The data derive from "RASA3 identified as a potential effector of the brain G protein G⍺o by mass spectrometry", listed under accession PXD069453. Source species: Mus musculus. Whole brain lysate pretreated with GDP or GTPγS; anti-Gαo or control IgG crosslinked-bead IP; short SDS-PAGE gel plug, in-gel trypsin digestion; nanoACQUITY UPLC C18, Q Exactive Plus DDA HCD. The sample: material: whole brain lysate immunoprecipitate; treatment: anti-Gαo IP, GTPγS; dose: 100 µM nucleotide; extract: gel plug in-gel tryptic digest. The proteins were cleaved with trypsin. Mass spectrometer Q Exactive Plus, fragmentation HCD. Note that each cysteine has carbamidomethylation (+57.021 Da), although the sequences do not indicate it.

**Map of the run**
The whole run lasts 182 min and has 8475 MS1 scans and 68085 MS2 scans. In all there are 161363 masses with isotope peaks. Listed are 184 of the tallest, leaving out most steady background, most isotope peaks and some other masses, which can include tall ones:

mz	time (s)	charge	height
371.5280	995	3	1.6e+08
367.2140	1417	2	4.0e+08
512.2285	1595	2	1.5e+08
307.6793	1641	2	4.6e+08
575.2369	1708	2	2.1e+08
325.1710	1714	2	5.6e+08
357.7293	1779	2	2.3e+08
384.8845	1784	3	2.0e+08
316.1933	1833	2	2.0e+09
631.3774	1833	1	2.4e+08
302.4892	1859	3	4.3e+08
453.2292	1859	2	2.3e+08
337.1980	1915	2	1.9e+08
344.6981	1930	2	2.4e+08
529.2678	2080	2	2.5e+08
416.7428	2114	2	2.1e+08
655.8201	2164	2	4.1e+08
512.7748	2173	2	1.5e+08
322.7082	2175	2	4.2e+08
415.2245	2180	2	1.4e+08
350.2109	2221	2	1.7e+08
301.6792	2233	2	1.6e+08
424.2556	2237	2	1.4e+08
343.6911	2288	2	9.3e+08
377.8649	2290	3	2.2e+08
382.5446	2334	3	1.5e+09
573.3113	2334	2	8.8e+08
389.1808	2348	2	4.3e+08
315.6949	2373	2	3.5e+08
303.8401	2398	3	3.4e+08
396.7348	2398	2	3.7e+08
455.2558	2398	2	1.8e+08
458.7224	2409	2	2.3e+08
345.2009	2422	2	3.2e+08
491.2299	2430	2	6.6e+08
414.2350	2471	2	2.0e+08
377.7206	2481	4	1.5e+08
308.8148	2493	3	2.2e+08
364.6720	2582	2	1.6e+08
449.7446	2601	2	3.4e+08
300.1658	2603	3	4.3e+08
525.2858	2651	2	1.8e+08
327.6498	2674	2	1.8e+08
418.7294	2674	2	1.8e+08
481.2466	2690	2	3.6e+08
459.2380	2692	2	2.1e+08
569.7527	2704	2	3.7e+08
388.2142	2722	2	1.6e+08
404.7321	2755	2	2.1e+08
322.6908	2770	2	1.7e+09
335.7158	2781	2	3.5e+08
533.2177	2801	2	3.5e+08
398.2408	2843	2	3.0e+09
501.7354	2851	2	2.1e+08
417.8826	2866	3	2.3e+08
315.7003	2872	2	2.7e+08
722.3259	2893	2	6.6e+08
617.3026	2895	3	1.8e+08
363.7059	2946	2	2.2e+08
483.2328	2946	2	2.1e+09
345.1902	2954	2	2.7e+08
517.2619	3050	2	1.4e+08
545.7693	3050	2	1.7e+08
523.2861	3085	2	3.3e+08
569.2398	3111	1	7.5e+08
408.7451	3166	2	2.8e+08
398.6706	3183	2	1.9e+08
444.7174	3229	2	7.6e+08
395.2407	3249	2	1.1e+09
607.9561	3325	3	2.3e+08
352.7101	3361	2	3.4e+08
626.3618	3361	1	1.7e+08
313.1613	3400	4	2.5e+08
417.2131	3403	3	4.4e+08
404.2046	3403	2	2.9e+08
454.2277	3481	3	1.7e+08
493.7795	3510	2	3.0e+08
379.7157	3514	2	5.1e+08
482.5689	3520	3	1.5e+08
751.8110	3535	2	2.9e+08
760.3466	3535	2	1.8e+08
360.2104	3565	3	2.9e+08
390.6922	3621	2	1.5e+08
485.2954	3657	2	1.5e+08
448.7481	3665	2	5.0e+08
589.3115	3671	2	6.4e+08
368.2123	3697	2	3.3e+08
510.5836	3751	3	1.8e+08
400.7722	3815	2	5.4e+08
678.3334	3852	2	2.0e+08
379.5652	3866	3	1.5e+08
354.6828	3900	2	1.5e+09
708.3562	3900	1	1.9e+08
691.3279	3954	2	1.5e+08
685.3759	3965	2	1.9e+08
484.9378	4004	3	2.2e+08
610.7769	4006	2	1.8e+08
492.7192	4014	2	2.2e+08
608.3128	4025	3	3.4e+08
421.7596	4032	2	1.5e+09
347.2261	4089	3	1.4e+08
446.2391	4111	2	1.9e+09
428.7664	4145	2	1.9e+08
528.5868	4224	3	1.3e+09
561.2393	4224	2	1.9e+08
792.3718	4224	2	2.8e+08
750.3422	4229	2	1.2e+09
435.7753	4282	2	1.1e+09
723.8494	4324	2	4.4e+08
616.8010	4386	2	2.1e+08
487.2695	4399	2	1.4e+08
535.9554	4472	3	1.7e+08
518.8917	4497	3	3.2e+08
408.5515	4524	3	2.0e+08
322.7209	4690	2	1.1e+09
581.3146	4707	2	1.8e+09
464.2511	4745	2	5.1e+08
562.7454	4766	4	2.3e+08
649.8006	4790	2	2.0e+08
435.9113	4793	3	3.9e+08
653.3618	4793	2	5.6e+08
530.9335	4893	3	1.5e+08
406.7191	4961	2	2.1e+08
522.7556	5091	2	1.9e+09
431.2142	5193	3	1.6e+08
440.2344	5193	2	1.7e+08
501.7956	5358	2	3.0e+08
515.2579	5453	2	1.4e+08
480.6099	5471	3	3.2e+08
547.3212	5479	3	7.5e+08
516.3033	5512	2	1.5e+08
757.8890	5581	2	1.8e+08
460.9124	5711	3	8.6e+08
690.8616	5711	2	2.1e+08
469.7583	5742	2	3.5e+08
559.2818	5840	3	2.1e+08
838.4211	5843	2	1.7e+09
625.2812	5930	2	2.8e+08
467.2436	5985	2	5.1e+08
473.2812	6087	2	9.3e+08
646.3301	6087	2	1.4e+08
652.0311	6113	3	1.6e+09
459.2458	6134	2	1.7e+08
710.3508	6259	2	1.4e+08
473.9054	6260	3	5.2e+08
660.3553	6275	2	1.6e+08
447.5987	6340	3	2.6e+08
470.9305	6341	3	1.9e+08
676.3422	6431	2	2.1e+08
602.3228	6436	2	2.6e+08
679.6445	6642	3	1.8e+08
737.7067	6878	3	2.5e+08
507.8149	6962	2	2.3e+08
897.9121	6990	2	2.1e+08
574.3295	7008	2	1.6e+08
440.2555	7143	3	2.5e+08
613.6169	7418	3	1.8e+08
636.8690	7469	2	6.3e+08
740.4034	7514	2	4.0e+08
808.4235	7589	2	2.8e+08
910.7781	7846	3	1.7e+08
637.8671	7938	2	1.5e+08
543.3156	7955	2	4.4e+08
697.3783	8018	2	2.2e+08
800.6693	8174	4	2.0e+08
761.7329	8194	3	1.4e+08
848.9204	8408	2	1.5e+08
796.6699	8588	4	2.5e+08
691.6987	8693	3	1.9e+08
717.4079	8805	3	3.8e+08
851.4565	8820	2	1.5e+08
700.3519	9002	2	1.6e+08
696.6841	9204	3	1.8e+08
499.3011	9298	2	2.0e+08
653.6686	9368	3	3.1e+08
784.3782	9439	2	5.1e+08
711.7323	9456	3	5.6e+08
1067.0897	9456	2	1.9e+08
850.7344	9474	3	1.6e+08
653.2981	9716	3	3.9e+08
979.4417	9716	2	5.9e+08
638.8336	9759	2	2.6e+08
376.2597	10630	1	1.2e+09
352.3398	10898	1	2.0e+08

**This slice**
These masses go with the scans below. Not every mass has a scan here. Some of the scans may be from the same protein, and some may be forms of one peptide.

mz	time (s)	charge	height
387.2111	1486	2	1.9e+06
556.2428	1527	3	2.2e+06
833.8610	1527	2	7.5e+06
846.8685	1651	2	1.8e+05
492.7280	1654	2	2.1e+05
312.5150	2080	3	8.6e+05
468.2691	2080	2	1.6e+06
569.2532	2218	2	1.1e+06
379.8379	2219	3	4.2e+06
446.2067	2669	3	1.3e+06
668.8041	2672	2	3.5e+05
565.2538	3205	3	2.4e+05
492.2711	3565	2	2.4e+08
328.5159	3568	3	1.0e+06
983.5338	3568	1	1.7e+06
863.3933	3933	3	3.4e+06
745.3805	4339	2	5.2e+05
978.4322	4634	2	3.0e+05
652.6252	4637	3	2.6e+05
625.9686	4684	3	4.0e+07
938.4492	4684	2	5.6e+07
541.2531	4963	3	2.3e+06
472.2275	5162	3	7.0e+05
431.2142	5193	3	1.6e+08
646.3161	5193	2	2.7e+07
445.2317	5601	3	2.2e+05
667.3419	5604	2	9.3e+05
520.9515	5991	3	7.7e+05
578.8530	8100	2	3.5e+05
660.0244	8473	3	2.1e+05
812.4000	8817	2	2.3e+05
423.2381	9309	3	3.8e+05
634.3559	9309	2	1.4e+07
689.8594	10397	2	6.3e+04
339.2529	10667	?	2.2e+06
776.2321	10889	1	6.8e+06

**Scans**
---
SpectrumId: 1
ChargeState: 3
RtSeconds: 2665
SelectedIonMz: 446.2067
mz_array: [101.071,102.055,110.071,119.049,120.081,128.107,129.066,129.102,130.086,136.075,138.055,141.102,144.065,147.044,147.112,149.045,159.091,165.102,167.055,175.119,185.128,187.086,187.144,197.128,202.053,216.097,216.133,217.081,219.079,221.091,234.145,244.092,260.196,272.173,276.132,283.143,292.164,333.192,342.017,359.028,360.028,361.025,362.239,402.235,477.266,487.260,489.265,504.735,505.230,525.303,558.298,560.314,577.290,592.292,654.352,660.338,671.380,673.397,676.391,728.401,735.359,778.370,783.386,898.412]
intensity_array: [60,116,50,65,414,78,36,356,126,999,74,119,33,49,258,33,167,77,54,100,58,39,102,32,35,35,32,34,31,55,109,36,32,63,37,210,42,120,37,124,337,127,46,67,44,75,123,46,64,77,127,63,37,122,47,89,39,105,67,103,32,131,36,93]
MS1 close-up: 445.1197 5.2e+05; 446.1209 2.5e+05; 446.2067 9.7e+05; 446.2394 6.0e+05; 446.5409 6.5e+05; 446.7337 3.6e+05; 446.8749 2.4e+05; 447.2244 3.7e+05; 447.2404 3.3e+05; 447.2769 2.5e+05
Assigned peaks: 136.075 = immonium Y | 120.081 = immonium F | 129.102 = y1-H2O | 147.112 = y1 | 283.143 = a2 | 130.086 = y1-NH3 | 102.055 = immonium E | 234.145 = y2 | 898.412 = y7 | 525.303 = y4 | 505.230 = y8-NH3^2+ | 101.071 = immonium Q | 504.735 = y8-H2O^2+ | 362.239 = y3 | 783.386 = y6 | 216.133 = y2-H2O
Proposed peptide: YFQDEEYKSK
Certainty: high
Other candidates: nothing close

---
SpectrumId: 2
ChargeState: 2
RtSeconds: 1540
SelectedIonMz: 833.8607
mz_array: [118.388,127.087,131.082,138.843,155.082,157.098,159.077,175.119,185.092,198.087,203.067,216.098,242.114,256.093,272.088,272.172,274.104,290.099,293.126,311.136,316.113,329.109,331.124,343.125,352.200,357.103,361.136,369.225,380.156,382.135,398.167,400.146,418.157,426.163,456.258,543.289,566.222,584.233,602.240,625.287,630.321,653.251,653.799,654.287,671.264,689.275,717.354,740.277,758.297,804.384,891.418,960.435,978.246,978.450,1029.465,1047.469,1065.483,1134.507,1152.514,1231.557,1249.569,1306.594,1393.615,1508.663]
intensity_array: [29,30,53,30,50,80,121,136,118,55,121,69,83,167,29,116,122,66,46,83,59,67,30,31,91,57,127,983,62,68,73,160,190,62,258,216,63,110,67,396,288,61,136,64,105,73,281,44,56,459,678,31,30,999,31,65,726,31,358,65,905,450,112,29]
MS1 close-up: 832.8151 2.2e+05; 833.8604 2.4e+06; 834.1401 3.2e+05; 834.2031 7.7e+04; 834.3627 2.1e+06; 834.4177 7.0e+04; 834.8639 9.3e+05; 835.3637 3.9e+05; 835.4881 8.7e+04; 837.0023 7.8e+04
Assigned peaks: 978.450 = y10 | 369.225 = y3 | 1249.569 = y13 | 1065.483 = y11 | 891.418 = y9 | 804.384 = y8 | 1306.594 = y14 | 625.287 = y13^2+ | 1152.514 = y12 | 630.321 = y6 | 717.354 = y7 | 456.258 = y4 | 543.289 = y5 | 418.157 = b5 | 256.093 = b3-H2O | 400.146 = b5-H2O | 175.119 = y1 | 653.799 = y14^2+ | 361.136 = b4 | 274.104 = b3 | 203.067 = internal SD | 159.077 = b2 | 185.092 = internal PS | 272.172 = y2 | 1393.615 = y15 | 584.233 = b7-H2O | 671.264 = b8-H2O | 352.200 = y3-NH3 | 242.114 = internal SGP | 157.098 = internal PS-CO | 689.275 = b8 | 602.240 = b7 | 290.099 = internal SDS | 1047.469 = y11-H2O | 1231.557 = y13-H2O | 758.297 = b9-H2O | 131.082 = a2 | 155.082 = internal GP | 343.125 = b4-H2O | 960.435 = y10-H2O | 1134.507 = y12-H2O | 127.087 = internal GP-CO | 272.088 = internal SDS-H2O
Proposed peptide: ASDSGPSSSSSSSSSPPR
Certainty: high
Other candidates: nothing close

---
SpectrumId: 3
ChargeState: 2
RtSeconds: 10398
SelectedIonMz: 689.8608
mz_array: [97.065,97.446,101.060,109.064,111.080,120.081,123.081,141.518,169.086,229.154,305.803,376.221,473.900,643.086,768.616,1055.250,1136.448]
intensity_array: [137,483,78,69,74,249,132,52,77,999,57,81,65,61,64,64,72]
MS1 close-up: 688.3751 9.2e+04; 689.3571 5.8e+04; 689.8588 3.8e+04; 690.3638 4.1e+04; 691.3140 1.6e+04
Assigned peaks: 229.154 = y2 | 120.081 = immonium F | 376.221 = y3
Proposed peptide: YSSFSGFLIFPL selected as M+1
Certainty: low
Other candidates: nothing close

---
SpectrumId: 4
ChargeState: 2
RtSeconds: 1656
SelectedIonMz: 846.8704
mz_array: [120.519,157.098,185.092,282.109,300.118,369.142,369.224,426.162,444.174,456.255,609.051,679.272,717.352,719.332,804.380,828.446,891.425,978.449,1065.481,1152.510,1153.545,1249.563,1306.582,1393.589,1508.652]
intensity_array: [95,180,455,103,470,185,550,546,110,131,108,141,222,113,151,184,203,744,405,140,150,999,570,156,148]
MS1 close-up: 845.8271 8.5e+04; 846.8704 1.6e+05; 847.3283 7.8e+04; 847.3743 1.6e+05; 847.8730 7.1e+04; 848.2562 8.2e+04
Compared with scan 2, this peptide measures about 26.02 Da heavier. Shared peaks include that scan's y7, y8, y9, y10, y11, y12, y13 and y14. Moved by the same mass: scan 2's b2 to 185.092, b3 to 300.118, b5 to 444.174.
Assigned peaks: 1249.563 = y13 | 978.449 = y10 | 1306.582 = y14 | 369.224 = y3 | 426.162 = b5-H2O | 300.118 = b3 | 185.092 = b2 | 1065.481 = y11 | 717.352 = y7 | 891.425 = y9 | 369.142 = b4-H2O | 157.098 = a2 | 804.380 = y8 | 1508.652 = y16 | 1152.510 = y12 | 456.255 = y4 | 444.174 = b5 | 282.109 = b3-H2O
Proposed peptide: [+26.0157]-ASDSGPSSSSSSSSSPPR
Certainty: fairly high
Other candidates: nothing close

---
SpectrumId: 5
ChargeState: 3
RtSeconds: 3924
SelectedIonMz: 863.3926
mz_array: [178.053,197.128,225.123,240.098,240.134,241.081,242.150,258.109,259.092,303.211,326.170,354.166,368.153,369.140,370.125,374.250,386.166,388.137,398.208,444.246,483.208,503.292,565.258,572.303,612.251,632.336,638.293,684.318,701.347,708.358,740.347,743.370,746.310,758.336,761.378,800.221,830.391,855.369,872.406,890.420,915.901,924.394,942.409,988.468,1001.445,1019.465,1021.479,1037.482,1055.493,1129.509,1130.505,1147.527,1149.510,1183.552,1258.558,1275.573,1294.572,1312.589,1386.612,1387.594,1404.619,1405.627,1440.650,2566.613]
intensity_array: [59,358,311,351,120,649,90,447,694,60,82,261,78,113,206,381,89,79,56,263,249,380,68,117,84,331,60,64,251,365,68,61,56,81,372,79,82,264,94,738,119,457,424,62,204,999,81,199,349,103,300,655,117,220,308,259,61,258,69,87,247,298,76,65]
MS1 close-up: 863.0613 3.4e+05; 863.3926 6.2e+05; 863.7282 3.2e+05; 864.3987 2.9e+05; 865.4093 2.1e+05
Assigned peaks: none
Proposed peptide: unassigned

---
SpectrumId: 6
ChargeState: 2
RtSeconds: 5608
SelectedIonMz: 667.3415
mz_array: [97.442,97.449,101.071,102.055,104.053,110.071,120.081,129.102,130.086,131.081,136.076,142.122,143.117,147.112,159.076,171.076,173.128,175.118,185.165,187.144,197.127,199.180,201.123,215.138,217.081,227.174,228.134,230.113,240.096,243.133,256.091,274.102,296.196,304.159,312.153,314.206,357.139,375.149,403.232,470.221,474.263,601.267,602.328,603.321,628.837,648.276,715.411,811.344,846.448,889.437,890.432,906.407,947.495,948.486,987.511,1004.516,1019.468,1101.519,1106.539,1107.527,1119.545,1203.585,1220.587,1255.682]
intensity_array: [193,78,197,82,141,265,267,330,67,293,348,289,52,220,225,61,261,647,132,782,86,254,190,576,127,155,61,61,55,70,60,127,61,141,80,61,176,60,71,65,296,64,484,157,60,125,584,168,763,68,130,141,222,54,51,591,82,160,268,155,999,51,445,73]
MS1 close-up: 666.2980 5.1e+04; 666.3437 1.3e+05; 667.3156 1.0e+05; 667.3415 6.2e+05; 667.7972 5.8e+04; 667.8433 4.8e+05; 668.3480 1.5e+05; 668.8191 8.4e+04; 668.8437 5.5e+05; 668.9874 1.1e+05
Assigned peaks: 1119.545 = y10 | 187.144 = a2 | 846.448 = y7 | 175.118 = y1 | 1004.516 = y9 | 715.411 = y6 | 215.138 = b2 | 602.328 = y5 | 1220.587 = y11 | 474.263 = y4 | 131.081 = internal GT-CO | 159.076 = internal GT | 947.495 = y8 | 101.071 = immonium Q | 1101.519 = y10-H2O | 104.053 = immonium M | 304.159 = y2 | 217.081 = internal TD | 274.102 = internal TDG | 197.127 = b2-H2O | 102.055 = immonium E | 312.153 = b3-H2O | 403.232 = y3 | 470.221 = b5-H2O | 601.267 = b6-H2O | 375.149 = internal TDGT | 256.091 = internal TDG-H2O
Proposed peptide: ITDGTMLQAVER
Certainty: high
Other candidates: nothing close

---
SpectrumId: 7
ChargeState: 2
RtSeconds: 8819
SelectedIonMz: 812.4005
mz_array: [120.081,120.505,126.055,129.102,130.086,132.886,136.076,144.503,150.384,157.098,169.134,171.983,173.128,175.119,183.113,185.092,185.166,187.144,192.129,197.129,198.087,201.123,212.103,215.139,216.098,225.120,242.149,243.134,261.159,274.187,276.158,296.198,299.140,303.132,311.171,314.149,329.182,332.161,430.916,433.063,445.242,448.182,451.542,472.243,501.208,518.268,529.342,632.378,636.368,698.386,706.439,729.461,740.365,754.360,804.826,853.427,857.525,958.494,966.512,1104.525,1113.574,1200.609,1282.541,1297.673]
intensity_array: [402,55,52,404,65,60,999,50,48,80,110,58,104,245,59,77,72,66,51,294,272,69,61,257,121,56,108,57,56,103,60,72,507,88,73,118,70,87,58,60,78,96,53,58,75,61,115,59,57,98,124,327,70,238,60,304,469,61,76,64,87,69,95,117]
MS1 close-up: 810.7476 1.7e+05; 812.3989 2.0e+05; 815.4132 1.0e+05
Assigned peaks: 136.076 = immonium Y | 299.140 = a2 | 129.102 = y1-H2O | 120.081 = immonium F | 853.427 = y7 | 754.360 = y6 | 314.149 = internal PSF-H2O | 1297.673 = y11 | 332.161 = internal PSF | 1113.574 = y9 | 445.242 = internal PSFL | 966.512 = y8 | 1200.609 = y10 | 130.086 = y1-NH3 | 276.158 = y2
Proposed peptide: YYPSFLVSDLYEK
Certainty: high
Other candidates: nothing close

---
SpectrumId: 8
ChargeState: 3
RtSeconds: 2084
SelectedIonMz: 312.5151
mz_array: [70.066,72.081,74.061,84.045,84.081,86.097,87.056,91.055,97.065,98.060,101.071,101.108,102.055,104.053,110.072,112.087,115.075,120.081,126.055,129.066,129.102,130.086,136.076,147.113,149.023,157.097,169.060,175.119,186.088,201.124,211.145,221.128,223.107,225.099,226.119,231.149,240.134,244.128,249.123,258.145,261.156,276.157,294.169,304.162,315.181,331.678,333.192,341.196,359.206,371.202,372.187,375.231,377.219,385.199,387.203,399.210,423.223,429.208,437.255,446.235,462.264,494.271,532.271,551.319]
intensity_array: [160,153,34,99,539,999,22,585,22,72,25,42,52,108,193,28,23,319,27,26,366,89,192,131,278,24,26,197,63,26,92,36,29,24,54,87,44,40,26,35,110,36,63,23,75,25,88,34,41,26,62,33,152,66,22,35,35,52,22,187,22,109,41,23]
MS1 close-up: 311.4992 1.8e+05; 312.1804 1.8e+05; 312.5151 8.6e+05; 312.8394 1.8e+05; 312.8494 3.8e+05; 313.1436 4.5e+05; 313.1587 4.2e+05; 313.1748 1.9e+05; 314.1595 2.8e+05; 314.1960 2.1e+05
Assigned peaks: 86.097 = immonium L/I | 84.081 = immonium K-NH3 | 129.102 = y1-H2O | 120.081 = immonium F | 446.235 = y4 | 377.219 = b3 | 147.113 = y1 | 261.156 = y2 | 84.045 = immonium Q-NH3 | 130.086 = y1-NH3 | 372.187 = y3-NH3 | 429.208 = y4-NH3 | 101.108 = a1 | 359.206 = b3-H2O | 244.128 = y2-NH3 | 74.061 = y1^2+ | 371.202 = y3-H2O | 101.071 = immonium Q | 87.056 = immonium N
Proposed peptide: KTFLGQNK
Certainty: fairly high
Other candidates: nothing close

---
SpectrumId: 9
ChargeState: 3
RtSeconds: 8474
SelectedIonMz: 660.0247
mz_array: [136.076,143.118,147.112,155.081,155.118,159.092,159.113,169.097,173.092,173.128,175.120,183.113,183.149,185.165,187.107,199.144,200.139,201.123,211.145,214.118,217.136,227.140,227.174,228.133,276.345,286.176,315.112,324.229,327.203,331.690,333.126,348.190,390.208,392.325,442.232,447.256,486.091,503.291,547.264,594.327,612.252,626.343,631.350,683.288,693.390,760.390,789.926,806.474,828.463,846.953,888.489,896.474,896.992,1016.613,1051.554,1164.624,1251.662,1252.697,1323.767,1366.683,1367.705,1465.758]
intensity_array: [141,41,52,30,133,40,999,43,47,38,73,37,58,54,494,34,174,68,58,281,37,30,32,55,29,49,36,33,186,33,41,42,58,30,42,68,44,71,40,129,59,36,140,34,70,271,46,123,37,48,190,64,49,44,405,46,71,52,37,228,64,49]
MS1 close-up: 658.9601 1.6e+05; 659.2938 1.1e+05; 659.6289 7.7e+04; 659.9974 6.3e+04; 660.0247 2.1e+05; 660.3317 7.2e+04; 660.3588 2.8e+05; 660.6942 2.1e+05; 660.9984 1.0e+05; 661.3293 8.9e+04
Assigned peaks: 159.113 = a2 | 187.107 = b2 | 1051.554 = y8 | 214.118 = internal VN | 760.390 = y6 | 1366.683 = y11 | 888.489 = y7 | 327.203 = internal VNL | 200.139 = internal NL-CO | 136.076 = immonium Y | 631.350 = y5 | 175.120 = y1 | 1251.662 = y10 | 503.291 = y4 | 201.123 = internal SI | 896.474 = y15^2+ | 390.208 = y3 | 228.133 = internal NL | 286.176 = b3 | 1465.758 = y12 | 846.953 = y14^2+ | 789.926 = y13^2+ | 1164.624 = y9 | 169.097 = b2-H2O | 173.128 = internal SI-CO | 183.113 = internal SI-H2O | 626.343 = y10^2+ | 199.144 = internal VV
Proposed peptide: SVVNLVDSIYKEQLNTR
Certainty: high
Other candidates: nothing close

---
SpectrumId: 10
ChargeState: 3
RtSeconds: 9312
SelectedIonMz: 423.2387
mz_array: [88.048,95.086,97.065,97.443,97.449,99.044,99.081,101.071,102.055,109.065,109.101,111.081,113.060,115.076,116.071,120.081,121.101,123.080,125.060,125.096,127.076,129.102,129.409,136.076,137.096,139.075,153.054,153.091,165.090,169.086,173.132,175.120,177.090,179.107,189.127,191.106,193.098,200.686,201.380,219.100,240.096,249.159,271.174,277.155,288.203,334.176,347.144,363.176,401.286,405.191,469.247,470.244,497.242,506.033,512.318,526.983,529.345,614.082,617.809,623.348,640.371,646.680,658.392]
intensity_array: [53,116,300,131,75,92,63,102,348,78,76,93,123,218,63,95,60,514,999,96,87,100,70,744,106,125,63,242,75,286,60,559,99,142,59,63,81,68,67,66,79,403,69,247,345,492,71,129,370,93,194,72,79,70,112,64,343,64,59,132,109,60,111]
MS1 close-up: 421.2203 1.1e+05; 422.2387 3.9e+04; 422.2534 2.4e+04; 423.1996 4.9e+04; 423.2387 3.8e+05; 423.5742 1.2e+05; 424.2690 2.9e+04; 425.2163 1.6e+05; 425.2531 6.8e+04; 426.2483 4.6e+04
Assigned peaks: 136.076 = immonium Y | 175.120 = y1 | 334.176 = b3 | 249.159 = a2 | 401.286 = y3 | 102.055 = immonium E | 288.203 = y2 | 529.345 = y4 | 277.155 = b2 | 469.247 = a4 | 512.318 = y4-NH3 | 658.392 = y5 | 640.371 = y5-H2O | 101.071 = immonium Q | 497.242 = b4 | 271.174 = y2-NH3
Proposed peptide: YLGYLEQLLR
Certainty: high
Other candidates: nothing close

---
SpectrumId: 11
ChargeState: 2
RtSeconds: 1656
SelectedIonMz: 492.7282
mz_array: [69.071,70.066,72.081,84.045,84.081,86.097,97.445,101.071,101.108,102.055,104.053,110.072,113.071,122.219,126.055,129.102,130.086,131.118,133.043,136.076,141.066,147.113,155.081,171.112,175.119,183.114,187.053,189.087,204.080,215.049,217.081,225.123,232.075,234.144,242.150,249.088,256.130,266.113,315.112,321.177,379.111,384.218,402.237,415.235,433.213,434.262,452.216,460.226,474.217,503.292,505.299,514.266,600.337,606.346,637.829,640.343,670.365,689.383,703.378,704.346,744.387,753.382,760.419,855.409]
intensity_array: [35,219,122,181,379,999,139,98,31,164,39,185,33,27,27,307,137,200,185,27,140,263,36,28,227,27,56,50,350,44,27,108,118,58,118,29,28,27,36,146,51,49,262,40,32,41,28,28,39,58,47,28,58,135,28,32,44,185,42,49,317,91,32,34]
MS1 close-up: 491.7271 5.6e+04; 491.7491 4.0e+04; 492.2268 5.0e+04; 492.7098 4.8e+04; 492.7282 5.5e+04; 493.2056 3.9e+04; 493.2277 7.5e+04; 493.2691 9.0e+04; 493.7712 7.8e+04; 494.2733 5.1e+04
Assigned peaks: 86.097 = immonium L/I | 84.081 = immonium K-NH3 | 204.080 = a2 | 129.102 = y1-H2O | 147.113 = y1 | 689.383 = y7-CH4SO | 133.043 = a1 | 321.177 = y3 | 130.086 = y1-NH3 | 606.346 = y6 | 232.075 = b2 | 753.382 = y7 | 234.144 = y2 | 379.111 = b3 | 505.299 = y5 | 434.262 = y4 | 104.053 = immonium M | 315.112 = b3-CH4SO | 760.419 = y8-CH4SO | 433.213 = internal M[+15.9949]TAL | 101.108 = immonium K
Proposed peptide: CAM[+15.9949]TALSSK
Certainty: high
Other candidates: nothing close

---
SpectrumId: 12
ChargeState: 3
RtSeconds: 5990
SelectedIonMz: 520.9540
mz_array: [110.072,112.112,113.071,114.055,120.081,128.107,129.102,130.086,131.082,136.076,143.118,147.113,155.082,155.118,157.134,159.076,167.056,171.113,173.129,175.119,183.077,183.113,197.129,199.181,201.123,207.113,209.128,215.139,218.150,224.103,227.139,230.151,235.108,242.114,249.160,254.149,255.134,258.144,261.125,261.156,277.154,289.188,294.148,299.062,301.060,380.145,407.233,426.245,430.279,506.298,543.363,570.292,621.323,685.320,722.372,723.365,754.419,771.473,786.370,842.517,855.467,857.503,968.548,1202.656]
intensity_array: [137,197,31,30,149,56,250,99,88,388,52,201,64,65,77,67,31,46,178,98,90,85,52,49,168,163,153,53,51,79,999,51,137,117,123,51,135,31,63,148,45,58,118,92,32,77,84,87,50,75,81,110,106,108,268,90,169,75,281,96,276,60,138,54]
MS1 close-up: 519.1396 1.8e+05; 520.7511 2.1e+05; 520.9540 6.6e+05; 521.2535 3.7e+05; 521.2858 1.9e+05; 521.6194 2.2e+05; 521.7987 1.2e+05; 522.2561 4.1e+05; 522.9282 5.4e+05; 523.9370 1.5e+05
Assigned peaks: 136.076 = immonium Y | 855.467 = y8 | 129.102 = y1-H2O | 147.113 = y1 | 754.419 = y7 | 201.123 = y2-NH3 | 968.548 = y9 | 110.072 = immonium H | 242.114 = b3-H2O | 130.086 = y1-NH3 | 131.082 = a2 | 426.245 = y4 | 159.076 = b2 | 289.188 = y3 | 1202.656 = y11 | 218.150 = y2
Proposed peptide: ASTVAYLTSQLHAAK
Certainty: fairly high
Other candidates: nothing close

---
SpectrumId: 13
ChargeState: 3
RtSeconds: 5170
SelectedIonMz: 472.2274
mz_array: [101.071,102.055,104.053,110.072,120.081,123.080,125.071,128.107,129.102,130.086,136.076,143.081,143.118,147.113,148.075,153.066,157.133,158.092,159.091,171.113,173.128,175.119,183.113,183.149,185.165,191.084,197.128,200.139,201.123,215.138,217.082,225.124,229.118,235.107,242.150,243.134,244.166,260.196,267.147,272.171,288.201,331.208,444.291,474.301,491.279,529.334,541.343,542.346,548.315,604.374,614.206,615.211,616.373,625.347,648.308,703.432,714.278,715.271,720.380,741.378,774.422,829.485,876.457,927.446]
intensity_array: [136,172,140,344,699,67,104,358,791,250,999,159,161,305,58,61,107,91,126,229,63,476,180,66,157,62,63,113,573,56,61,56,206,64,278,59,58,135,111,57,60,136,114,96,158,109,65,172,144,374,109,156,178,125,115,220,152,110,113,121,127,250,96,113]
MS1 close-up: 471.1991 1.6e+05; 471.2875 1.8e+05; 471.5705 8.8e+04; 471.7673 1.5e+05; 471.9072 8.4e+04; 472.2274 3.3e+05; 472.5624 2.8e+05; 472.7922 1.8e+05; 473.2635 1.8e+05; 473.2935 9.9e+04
Assigned peaks: none
Proposed peptide: unidentified

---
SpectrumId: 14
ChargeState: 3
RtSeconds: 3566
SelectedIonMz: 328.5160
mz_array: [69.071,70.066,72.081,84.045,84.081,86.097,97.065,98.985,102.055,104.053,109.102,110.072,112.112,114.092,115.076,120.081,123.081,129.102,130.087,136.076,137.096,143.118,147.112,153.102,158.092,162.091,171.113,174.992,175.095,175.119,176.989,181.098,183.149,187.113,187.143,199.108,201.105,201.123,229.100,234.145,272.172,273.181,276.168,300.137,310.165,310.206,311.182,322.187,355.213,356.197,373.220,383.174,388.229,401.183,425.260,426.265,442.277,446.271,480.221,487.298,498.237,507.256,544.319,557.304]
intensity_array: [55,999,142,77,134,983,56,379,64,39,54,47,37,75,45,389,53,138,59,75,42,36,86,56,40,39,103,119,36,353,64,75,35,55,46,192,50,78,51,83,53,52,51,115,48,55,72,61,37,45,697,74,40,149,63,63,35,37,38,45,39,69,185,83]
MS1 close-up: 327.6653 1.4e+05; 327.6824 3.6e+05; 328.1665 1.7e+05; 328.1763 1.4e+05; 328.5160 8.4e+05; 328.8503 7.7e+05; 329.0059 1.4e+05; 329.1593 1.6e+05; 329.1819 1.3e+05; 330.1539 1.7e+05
Assigned peaks: 70.066 = immonium P | 86.097 = immonium L/I | 373.220 = y3 | 175.119 = y1 | 199.108 = internal PT | 401.183 = b4 | 300.137 = b3 | 171.113 = internal PT-CO | 181.098 = internal PT-H2O | 383.174 = b4-H2O | 187.113 = y3^2+ | 276.168 = y2 | 356.197 = y3-NH3 | 158.092 = y1-NH3 | 104.053 = immonium M | 498.237 = b5 | 480.221 = b5-H2O | 355.213 = y3-H2O
Proposed peptide: MAPTPIPTR
Certainty: high
Other candidates: nothing close

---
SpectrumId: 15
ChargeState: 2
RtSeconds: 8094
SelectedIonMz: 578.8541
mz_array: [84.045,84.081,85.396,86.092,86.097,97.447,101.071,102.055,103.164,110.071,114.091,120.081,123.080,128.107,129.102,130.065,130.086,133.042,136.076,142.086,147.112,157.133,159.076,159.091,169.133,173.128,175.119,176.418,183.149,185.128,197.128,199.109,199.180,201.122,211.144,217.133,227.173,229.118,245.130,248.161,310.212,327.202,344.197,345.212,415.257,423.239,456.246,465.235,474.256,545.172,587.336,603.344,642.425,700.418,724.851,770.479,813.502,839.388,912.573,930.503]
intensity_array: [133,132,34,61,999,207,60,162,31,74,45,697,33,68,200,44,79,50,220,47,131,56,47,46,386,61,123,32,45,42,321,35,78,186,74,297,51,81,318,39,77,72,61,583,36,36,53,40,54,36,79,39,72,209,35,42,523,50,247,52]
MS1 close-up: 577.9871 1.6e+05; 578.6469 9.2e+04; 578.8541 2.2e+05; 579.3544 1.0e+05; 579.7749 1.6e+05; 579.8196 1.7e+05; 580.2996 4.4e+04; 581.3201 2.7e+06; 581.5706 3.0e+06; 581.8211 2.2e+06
Assigned peaks: 86.097 = immonium L/I | 120.081 = immonium F | 345.212 = y3 | 813.502 = y7 | 169.133 = internal PV-CO | 197.128 = internal PV | 245.130 = b2 | 217.133 = a2 | 912.573 = y8 | 700.418 = y6 | 129.102 = y1-H2O | 102.055 = immonium E | 84.045 = immonium E-H2O | 84.081 = immonium K-NH3 | 147.112 = y1 | 130.086 = y1-NH3 | 587.336 = y5 | 199.180 = internal LI-CO | 310.212 = internal PVL | 327.202 = y3-H2O | 344.197 = b3 | 474.256 = y4 | 456.246 = y4-H2O | 227.173 = internal LI | 248.161 = y2 | 199.109 = internal PT
Proposed peptide: FPVLILEPTK
Certainty: high
Other candidates: nothing close

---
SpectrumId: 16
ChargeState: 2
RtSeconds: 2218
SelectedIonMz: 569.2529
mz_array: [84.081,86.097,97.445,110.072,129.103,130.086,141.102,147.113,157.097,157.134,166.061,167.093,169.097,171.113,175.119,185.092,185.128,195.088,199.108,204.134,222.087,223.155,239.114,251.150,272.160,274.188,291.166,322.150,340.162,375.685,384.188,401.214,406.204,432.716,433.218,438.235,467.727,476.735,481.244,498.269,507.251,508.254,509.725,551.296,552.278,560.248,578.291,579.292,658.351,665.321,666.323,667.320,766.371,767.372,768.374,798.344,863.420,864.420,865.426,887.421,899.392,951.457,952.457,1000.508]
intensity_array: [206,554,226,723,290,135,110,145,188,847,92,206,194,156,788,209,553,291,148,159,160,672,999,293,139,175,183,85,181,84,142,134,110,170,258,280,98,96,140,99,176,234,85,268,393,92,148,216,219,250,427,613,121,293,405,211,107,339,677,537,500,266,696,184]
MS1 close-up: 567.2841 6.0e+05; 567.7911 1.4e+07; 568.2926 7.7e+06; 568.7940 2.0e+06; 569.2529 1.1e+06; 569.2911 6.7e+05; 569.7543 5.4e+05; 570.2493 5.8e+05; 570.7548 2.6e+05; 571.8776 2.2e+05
Assigned peaks: 239.114 = b2 | 110.072 = immonium H | 899.392 = y9 | 129.103 = y1-H2O | 438.235 = y4 | 798.344 = y8 | 84.081 = immonium K-NH3 | 291.166 = y3 | 340.162 = b3 | 204.134 = y2 | 147.113 = y1 | 130.086 = y1-NH3 | 560.248 = p-H2O^2+ | 322.150 = b3-H2O | 509.725 = y10-H2O^2+
Proposed peptide: THTMGGDFSGK
Certainty: high
Other candidates: nothing close

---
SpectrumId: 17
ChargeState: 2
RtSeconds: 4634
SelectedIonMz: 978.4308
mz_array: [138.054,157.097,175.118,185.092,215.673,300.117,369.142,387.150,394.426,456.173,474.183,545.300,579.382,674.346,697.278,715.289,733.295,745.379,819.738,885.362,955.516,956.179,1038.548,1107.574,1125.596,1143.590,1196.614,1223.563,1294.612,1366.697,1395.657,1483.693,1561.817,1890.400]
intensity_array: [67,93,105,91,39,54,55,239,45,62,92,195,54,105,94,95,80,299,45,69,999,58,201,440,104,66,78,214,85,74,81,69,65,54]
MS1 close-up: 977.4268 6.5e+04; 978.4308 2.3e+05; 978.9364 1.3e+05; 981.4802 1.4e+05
Assigned peaks: 955.516 = y8 | 745.379 = y6 | 387.150 = b4 | 1223.563 = y10 | 1038.548 = y9-H3PO4 | 545.300 = y4 | 175.118 = y1 | 674.346 = y5 | 1125.596 = y10-H3PO4 | 715.289 = b8-H2O | 157.097 = a2 | 474.183 = b5 | 185.092 = b2 | 1294.612 = y11 | 1395.657 = y12 | 733.295 = b8 | 1196.614 = y11-H3PO4 | 456.173 = b5-H2O | 369.142 = b4-H2O | 300.117 = internal PSD
Proposed peptide: SPSDSSTAST[+79.9663]PIAEQIER
Certainty: fairly high
Other candidates: nothing close

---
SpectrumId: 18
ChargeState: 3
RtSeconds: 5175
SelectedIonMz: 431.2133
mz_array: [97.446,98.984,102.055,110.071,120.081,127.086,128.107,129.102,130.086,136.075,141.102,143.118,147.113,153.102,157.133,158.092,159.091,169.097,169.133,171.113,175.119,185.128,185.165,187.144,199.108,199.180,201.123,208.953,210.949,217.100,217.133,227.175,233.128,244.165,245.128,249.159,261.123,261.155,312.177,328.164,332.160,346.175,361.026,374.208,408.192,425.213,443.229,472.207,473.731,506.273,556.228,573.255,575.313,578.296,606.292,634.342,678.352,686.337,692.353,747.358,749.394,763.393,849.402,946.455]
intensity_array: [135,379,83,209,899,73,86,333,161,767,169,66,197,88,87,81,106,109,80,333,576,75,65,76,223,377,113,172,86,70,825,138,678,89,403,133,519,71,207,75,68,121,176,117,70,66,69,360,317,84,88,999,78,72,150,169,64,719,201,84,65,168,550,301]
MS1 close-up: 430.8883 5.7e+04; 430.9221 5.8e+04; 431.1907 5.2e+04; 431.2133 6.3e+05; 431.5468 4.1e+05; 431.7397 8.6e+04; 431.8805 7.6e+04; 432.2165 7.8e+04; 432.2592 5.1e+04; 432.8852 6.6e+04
Assigned peaks: 573.255 = y4 | 120.081 = immonium F | 217.133 = internal PF-CO | 136.075 = immonium Y | 686.337 = y5 | 233.128 = internal PY-CO | 175.119 = y1 | 849.402 = y6 | 261.123 = internal PY | 245.128 = internal PF | 472.207 = y3 | 171.113 = a2 | 473.731 = y7^2+ | 946.455 = y7 | 199.108 = b2 | 110.071 = immonium H | 312.177 = y2 | 606.292 = b5 | 346.175 = b3 | 374.208 = internal PYI | 556.228 = y4-NH3 | 158.092 = y1-NH3 | 328.164 = b3-H2O | 578.296 = a5 | 408.192 = internal FPY | 443.229 = b4
Proposed peptide: TPFPYITCHR
Certainty: high
Other candidates: nothing close

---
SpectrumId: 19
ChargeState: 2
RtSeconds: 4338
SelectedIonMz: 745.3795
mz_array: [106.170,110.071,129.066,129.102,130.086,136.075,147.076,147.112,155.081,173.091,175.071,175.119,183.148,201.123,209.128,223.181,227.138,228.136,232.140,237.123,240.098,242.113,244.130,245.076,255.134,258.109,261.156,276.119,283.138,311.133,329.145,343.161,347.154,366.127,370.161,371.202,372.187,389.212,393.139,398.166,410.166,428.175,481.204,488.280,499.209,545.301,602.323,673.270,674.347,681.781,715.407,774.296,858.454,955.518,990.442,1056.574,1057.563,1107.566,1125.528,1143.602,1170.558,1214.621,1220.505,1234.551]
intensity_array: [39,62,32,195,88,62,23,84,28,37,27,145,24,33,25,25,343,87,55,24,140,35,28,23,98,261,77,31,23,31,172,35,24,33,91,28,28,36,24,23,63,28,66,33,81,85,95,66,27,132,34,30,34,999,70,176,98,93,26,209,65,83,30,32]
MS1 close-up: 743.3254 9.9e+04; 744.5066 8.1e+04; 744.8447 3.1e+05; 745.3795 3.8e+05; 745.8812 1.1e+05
Compared with scan 17, the neutral mass is about 466.10 Da lighter. Shared peaks include that scan's y1, y4, y5 and y8.
Assigned peaks: 955.518 = y8 | 258.109 = b3-H2O | 1143.602 = y10 | 1056.574 = y9 | 329.145 = b4-H2O | 175.119 = y1 | 545.301 = y4 | 1214.621 = y11 | 173.091 = internal TA | 858.454 = y7 | 276.119 = b3 | 155.081 = internal TA-H2O | 175.071 = b2 | 674.347 = y5 | 347.154 = b4 | 147.076 = a2
Proposed peptide: SSTASTPIAEQIER
Certainty: high
Other candidates: nothing close

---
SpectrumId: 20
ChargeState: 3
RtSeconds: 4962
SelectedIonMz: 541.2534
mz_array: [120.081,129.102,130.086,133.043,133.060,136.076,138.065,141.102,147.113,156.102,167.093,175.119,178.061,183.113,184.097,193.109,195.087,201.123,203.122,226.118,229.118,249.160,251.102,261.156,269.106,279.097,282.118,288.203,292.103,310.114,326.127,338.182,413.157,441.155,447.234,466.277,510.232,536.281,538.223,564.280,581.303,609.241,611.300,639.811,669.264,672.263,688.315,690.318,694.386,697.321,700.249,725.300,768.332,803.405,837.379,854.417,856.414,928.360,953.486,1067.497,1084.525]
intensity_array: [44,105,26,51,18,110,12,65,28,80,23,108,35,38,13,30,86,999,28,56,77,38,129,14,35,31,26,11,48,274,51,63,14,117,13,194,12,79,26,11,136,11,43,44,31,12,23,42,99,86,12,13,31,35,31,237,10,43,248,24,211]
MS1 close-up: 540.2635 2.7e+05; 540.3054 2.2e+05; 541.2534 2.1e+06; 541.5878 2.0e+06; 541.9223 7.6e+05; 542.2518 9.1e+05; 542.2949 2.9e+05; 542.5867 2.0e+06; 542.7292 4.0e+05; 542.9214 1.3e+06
Assigned peaks: 201.123 = a2 | 310.114 = internal DGH | 953.486 = y7 | 854.417 = y6 | 1084.525 = y8 | 466.277 = y3 | 581.303 = y4 | 441.155 = internal DGHM | 136.076 = immonium Y | 175.119 = y1 | 694.386 = y5 | 195.087 = internal GH | 697.321 = y11^2+ | 229.118 = b2 | 338.182 = y2 | 133.043 = immonium C(cam) | 326.127 = b6-H2O^2+ | 639.811 = y10^2+ | 611.300 = y9^2+ | 928.360 = b8 | 269.106 = internal HM | 768.332 = b7 | 669.264 = b6 | 538.223 = b5 | 1067.497 = y8-NH3 | 688.315 = y11-H2O^2+ | 167.093 = internal GH-CO | 510.232 = a5 | 564.280 = y4-NH3
Proposed peptide: DIDGHMVCLDKYR
Certainty: high
Other candidates: nothing close

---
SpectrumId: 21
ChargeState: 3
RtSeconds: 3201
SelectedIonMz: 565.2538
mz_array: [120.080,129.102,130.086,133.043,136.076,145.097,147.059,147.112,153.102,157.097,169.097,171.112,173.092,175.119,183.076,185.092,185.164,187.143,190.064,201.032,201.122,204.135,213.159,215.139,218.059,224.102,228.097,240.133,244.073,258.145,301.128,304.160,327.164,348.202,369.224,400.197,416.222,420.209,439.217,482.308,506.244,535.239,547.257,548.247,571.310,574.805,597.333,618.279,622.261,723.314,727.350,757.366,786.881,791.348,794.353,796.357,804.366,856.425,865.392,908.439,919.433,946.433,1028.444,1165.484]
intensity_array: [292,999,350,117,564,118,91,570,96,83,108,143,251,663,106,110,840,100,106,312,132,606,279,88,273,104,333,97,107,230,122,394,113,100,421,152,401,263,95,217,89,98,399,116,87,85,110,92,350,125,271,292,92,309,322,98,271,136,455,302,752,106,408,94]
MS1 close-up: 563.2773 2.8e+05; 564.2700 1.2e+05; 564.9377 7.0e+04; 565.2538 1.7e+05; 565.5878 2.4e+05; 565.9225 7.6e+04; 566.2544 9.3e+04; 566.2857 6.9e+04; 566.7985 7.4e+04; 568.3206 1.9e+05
Assigned peaks: 129.102 = y1-H2O | 204.135 = y2 | 147.112 = y1 | 136.076 = immonium Y | 865.392 = y9 | 1028.444 = y10 | 622.261 = y6 | 130.086 = y1-NH3 | 794.353 = y8 | 218.059 = b2 | 420.209 = y4 | 723.314 = y7 | 133.043 = immonium C(cam) | 190.064 = a2 | 348.202 = internal PLH | 535.239 = y5
Proposed peptide: GCTPLHYAATSDTDGK
Certainty: high
Other candidates: nothing close

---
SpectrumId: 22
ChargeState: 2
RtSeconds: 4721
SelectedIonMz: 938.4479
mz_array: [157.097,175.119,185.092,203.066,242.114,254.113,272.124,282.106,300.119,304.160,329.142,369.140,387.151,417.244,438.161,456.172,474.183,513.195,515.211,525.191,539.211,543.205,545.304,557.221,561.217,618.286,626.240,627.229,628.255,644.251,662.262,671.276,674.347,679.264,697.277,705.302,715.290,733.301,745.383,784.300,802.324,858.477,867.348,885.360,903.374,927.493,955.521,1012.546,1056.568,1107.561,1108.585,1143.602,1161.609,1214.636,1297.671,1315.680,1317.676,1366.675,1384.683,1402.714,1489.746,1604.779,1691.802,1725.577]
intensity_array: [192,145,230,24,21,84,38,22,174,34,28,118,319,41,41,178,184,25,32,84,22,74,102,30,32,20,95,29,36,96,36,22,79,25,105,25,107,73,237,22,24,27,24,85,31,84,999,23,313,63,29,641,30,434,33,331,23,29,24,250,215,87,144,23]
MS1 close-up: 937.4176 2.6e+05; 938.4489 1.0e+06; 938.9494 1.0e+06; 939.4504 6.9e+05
Relative to scan 17, the neutral mass is about 79.97 Da lighter. Recurring here: that scan's b4, b5, b8, y1, y4, y5, y6 and y8. Shifted by that mass: scan 17's y10 to 1143.602, y11 to 1214.636, y12 to 1315.680.
Assigned peaks: 955.521 = y8 | 1143.602 = y10 | 1214.636 = y11 | 1315.680 = y12 | 387.151 = b4 | 1056.568 = y9 | 1402.714 = y13 | 745.383 = y6 | 185.092 = b2 | 1489.746 = y14 | 157.097 = a2 | 474.183 = b5 | 456.172 = b5-H2O | 300.119 = internal PSD | 175.119 = y1 | 1691.802 = y16 | 369.140 = b4-H2O | 715.290 = b8-H2O | 545.304 = y4 | 644.251 = b7-H2O | 1604.779 = y15 | 254.113 = b3-H2O | 674.347 = y5 | 543.205 = b6-H2O | 733.301 = b8 | 417.244 = y3 | 272.124 = b3 | 662.262 = b7 | 304.160 = y2 | 1297.671 = y12-H2O | 561.217 = b6 | 903.374 = b10-H2O | 858.477 = y7 | 705.302 = a8 | 203.066 = internal SD | 802.324 = b9-H2O | 282.106 = internal PSD-H2O
Proposed peptide: SPSDSSTASTPIAEQIER
Certainty: high
Other candidates: nothing close

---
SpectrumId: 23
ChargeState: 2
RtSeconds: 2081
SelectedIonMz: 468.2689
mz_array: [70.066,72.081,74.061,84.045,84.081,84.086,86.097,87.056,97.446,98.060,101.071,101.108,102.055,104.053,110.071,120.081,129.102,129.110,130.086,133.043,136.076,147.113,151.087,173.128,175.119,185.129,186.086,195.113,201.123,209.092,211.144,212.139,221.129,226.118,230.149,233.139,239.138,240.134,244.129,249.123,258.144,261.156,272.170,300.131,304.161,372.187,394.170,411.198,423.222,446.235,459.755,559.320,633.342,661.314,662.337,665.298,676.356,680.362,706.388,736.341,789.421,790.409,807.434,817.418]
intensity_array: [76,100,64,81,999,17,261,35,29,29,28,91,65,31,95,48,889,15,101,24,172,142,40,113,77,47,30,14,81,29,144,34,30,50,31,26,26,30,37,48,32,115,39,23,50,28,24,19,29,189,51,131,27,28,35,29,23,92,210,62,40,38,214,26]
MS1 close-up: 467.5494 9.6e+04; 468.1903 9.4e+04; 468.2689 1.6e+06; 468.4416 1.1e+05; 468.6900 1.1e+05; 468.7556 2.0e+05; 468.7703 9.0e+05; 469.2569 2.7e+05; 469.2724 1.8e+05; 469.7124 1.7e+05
The same neutral mass as scan 8, in a different charge state and at about the same time. Shared peaks include scan 8's y1, y2 and y4.
Assigned peaks: 84.081 = immonium K-NH3 | 129.102 = y1-H2O | 86.097 = immonium L/I | 807.434 = y7 | 706.388 = y6 | 446.235 = y4 | 147.113 = y1 | 559.320 = y5 | 261.156 = y2 | 130.086 = y1-NH3 | 101.108 = a1 | 84.045 = immonium Q-NH3 | 74.061 = immonium T | 459.755 = p-NH3^2+ | 120.081 = immonium F | 789.421 = b7 | 790.409 = y7-NH3 | 244.129 = y2-NH3 | 87.056 = immonium N | 212.139 = b2-H2O | 230.149 = b2 | 101.071 = immonium Q | 372.187 = y3-NH3 | 300.131 = internal GQN
Proposed peptide: KTFLGQNK
Certainty: high
Other candidates: nothing close

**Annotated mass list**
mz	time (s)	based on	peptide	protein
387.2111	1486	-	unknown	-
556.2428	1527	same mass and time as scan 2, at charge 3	ASDSGPSSSSSSSSSPPR	Dbn1
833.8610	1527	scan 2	ASDSGPSSSSSSSSSPPR	Dbn1
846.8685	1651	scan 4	[+26.0157]-ASDSGPSSSSSSSSSPPR	Dbn1
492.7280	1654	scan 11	CAM[+15.9949]TALSSK	Cct7
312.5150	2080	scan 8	KTFLGQNK	Rufy3
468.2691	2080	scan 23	KTFLGQNK	Rufy3
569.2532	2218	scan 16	THTMGGDFSGK	Kif2a
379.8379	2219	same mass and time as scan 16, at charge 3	THTMGGDFSGK	Kif2a
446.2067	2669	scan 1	YFQDEEYKSK	Sv2b
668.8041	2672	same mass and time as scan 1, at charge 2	YFQDEEYKSK	Sv2b
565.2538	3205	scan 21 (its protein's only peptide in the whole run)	GCTPLHYAATSDTDGK	Ankrd28 (rests on one peptide)
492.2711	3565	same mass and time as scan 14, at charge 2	MAPTPIPTR	Dbn1
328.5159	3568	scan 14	MAPTPIPTR	Dbn1
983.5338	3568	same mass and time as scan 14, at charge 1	MAPTPIPTR	Dbn1
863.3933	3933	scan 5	unknown	-
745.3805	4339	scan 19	SSTASTPIAEQIER	Dbn1
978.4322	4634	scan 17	SPSDSSTAST[+79.9663]PIAEQIER	Dbn1
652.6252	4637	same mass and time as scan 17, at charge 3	SPSDSSTAST[+79.9663]PIAEQIER	Dbn1
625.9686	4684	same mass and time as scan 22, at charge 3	SPSDSSTASTPIAEQIER	Dbn1
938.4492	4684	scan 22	SPSDSSTASTPIAEQIER	Dbn1
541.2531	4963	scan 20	DIDGHMVCLDKYR	Gpx4
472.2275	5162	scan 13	unknown	-
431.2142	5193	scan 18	TPFPYITCHR	Dbn1
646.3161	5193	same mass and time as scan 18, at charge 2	TPFPYITCHR	Dbn1
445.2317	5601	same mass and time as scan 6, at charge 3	ITDGTMLQAVER	Copg2
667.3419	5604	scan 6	ITDGTMLQAVER	Copg2
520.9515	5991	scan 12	ASTVAYLTSQLHAAK	Ccdc92
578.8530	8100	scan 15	FPVLILEPTK	Map3k5
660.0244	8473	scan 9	SVVNLVDSIYKEQLNTR	Adam23
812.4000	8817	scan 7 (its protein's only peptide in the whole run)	YYPSFLVSDLYEK	Snx25 (rests on one peptide)
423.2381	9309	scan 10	YLGYLEQLLR	CSN1S1 of Bos taurus, a contaminant
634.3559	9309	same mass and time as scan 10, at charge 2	YLGYLEQLLR	CSN1S1 of Bos taurus, a contaminant
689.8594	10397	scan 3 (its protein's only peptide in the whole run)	YSSFSGFLIFPL selected as M+1 (uncertain)	Cbln3, if the peptide is right (rests on one peptide)
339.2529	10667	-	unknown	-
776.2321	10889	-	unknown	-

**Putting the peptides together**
- Scans 2, 4, 14, 17, 18, 19 and 22: 5 peptides of Drebrin (Dbn1, Q9QXS6). These scans cover residues 330-357 and 376-402 of its 706 residues.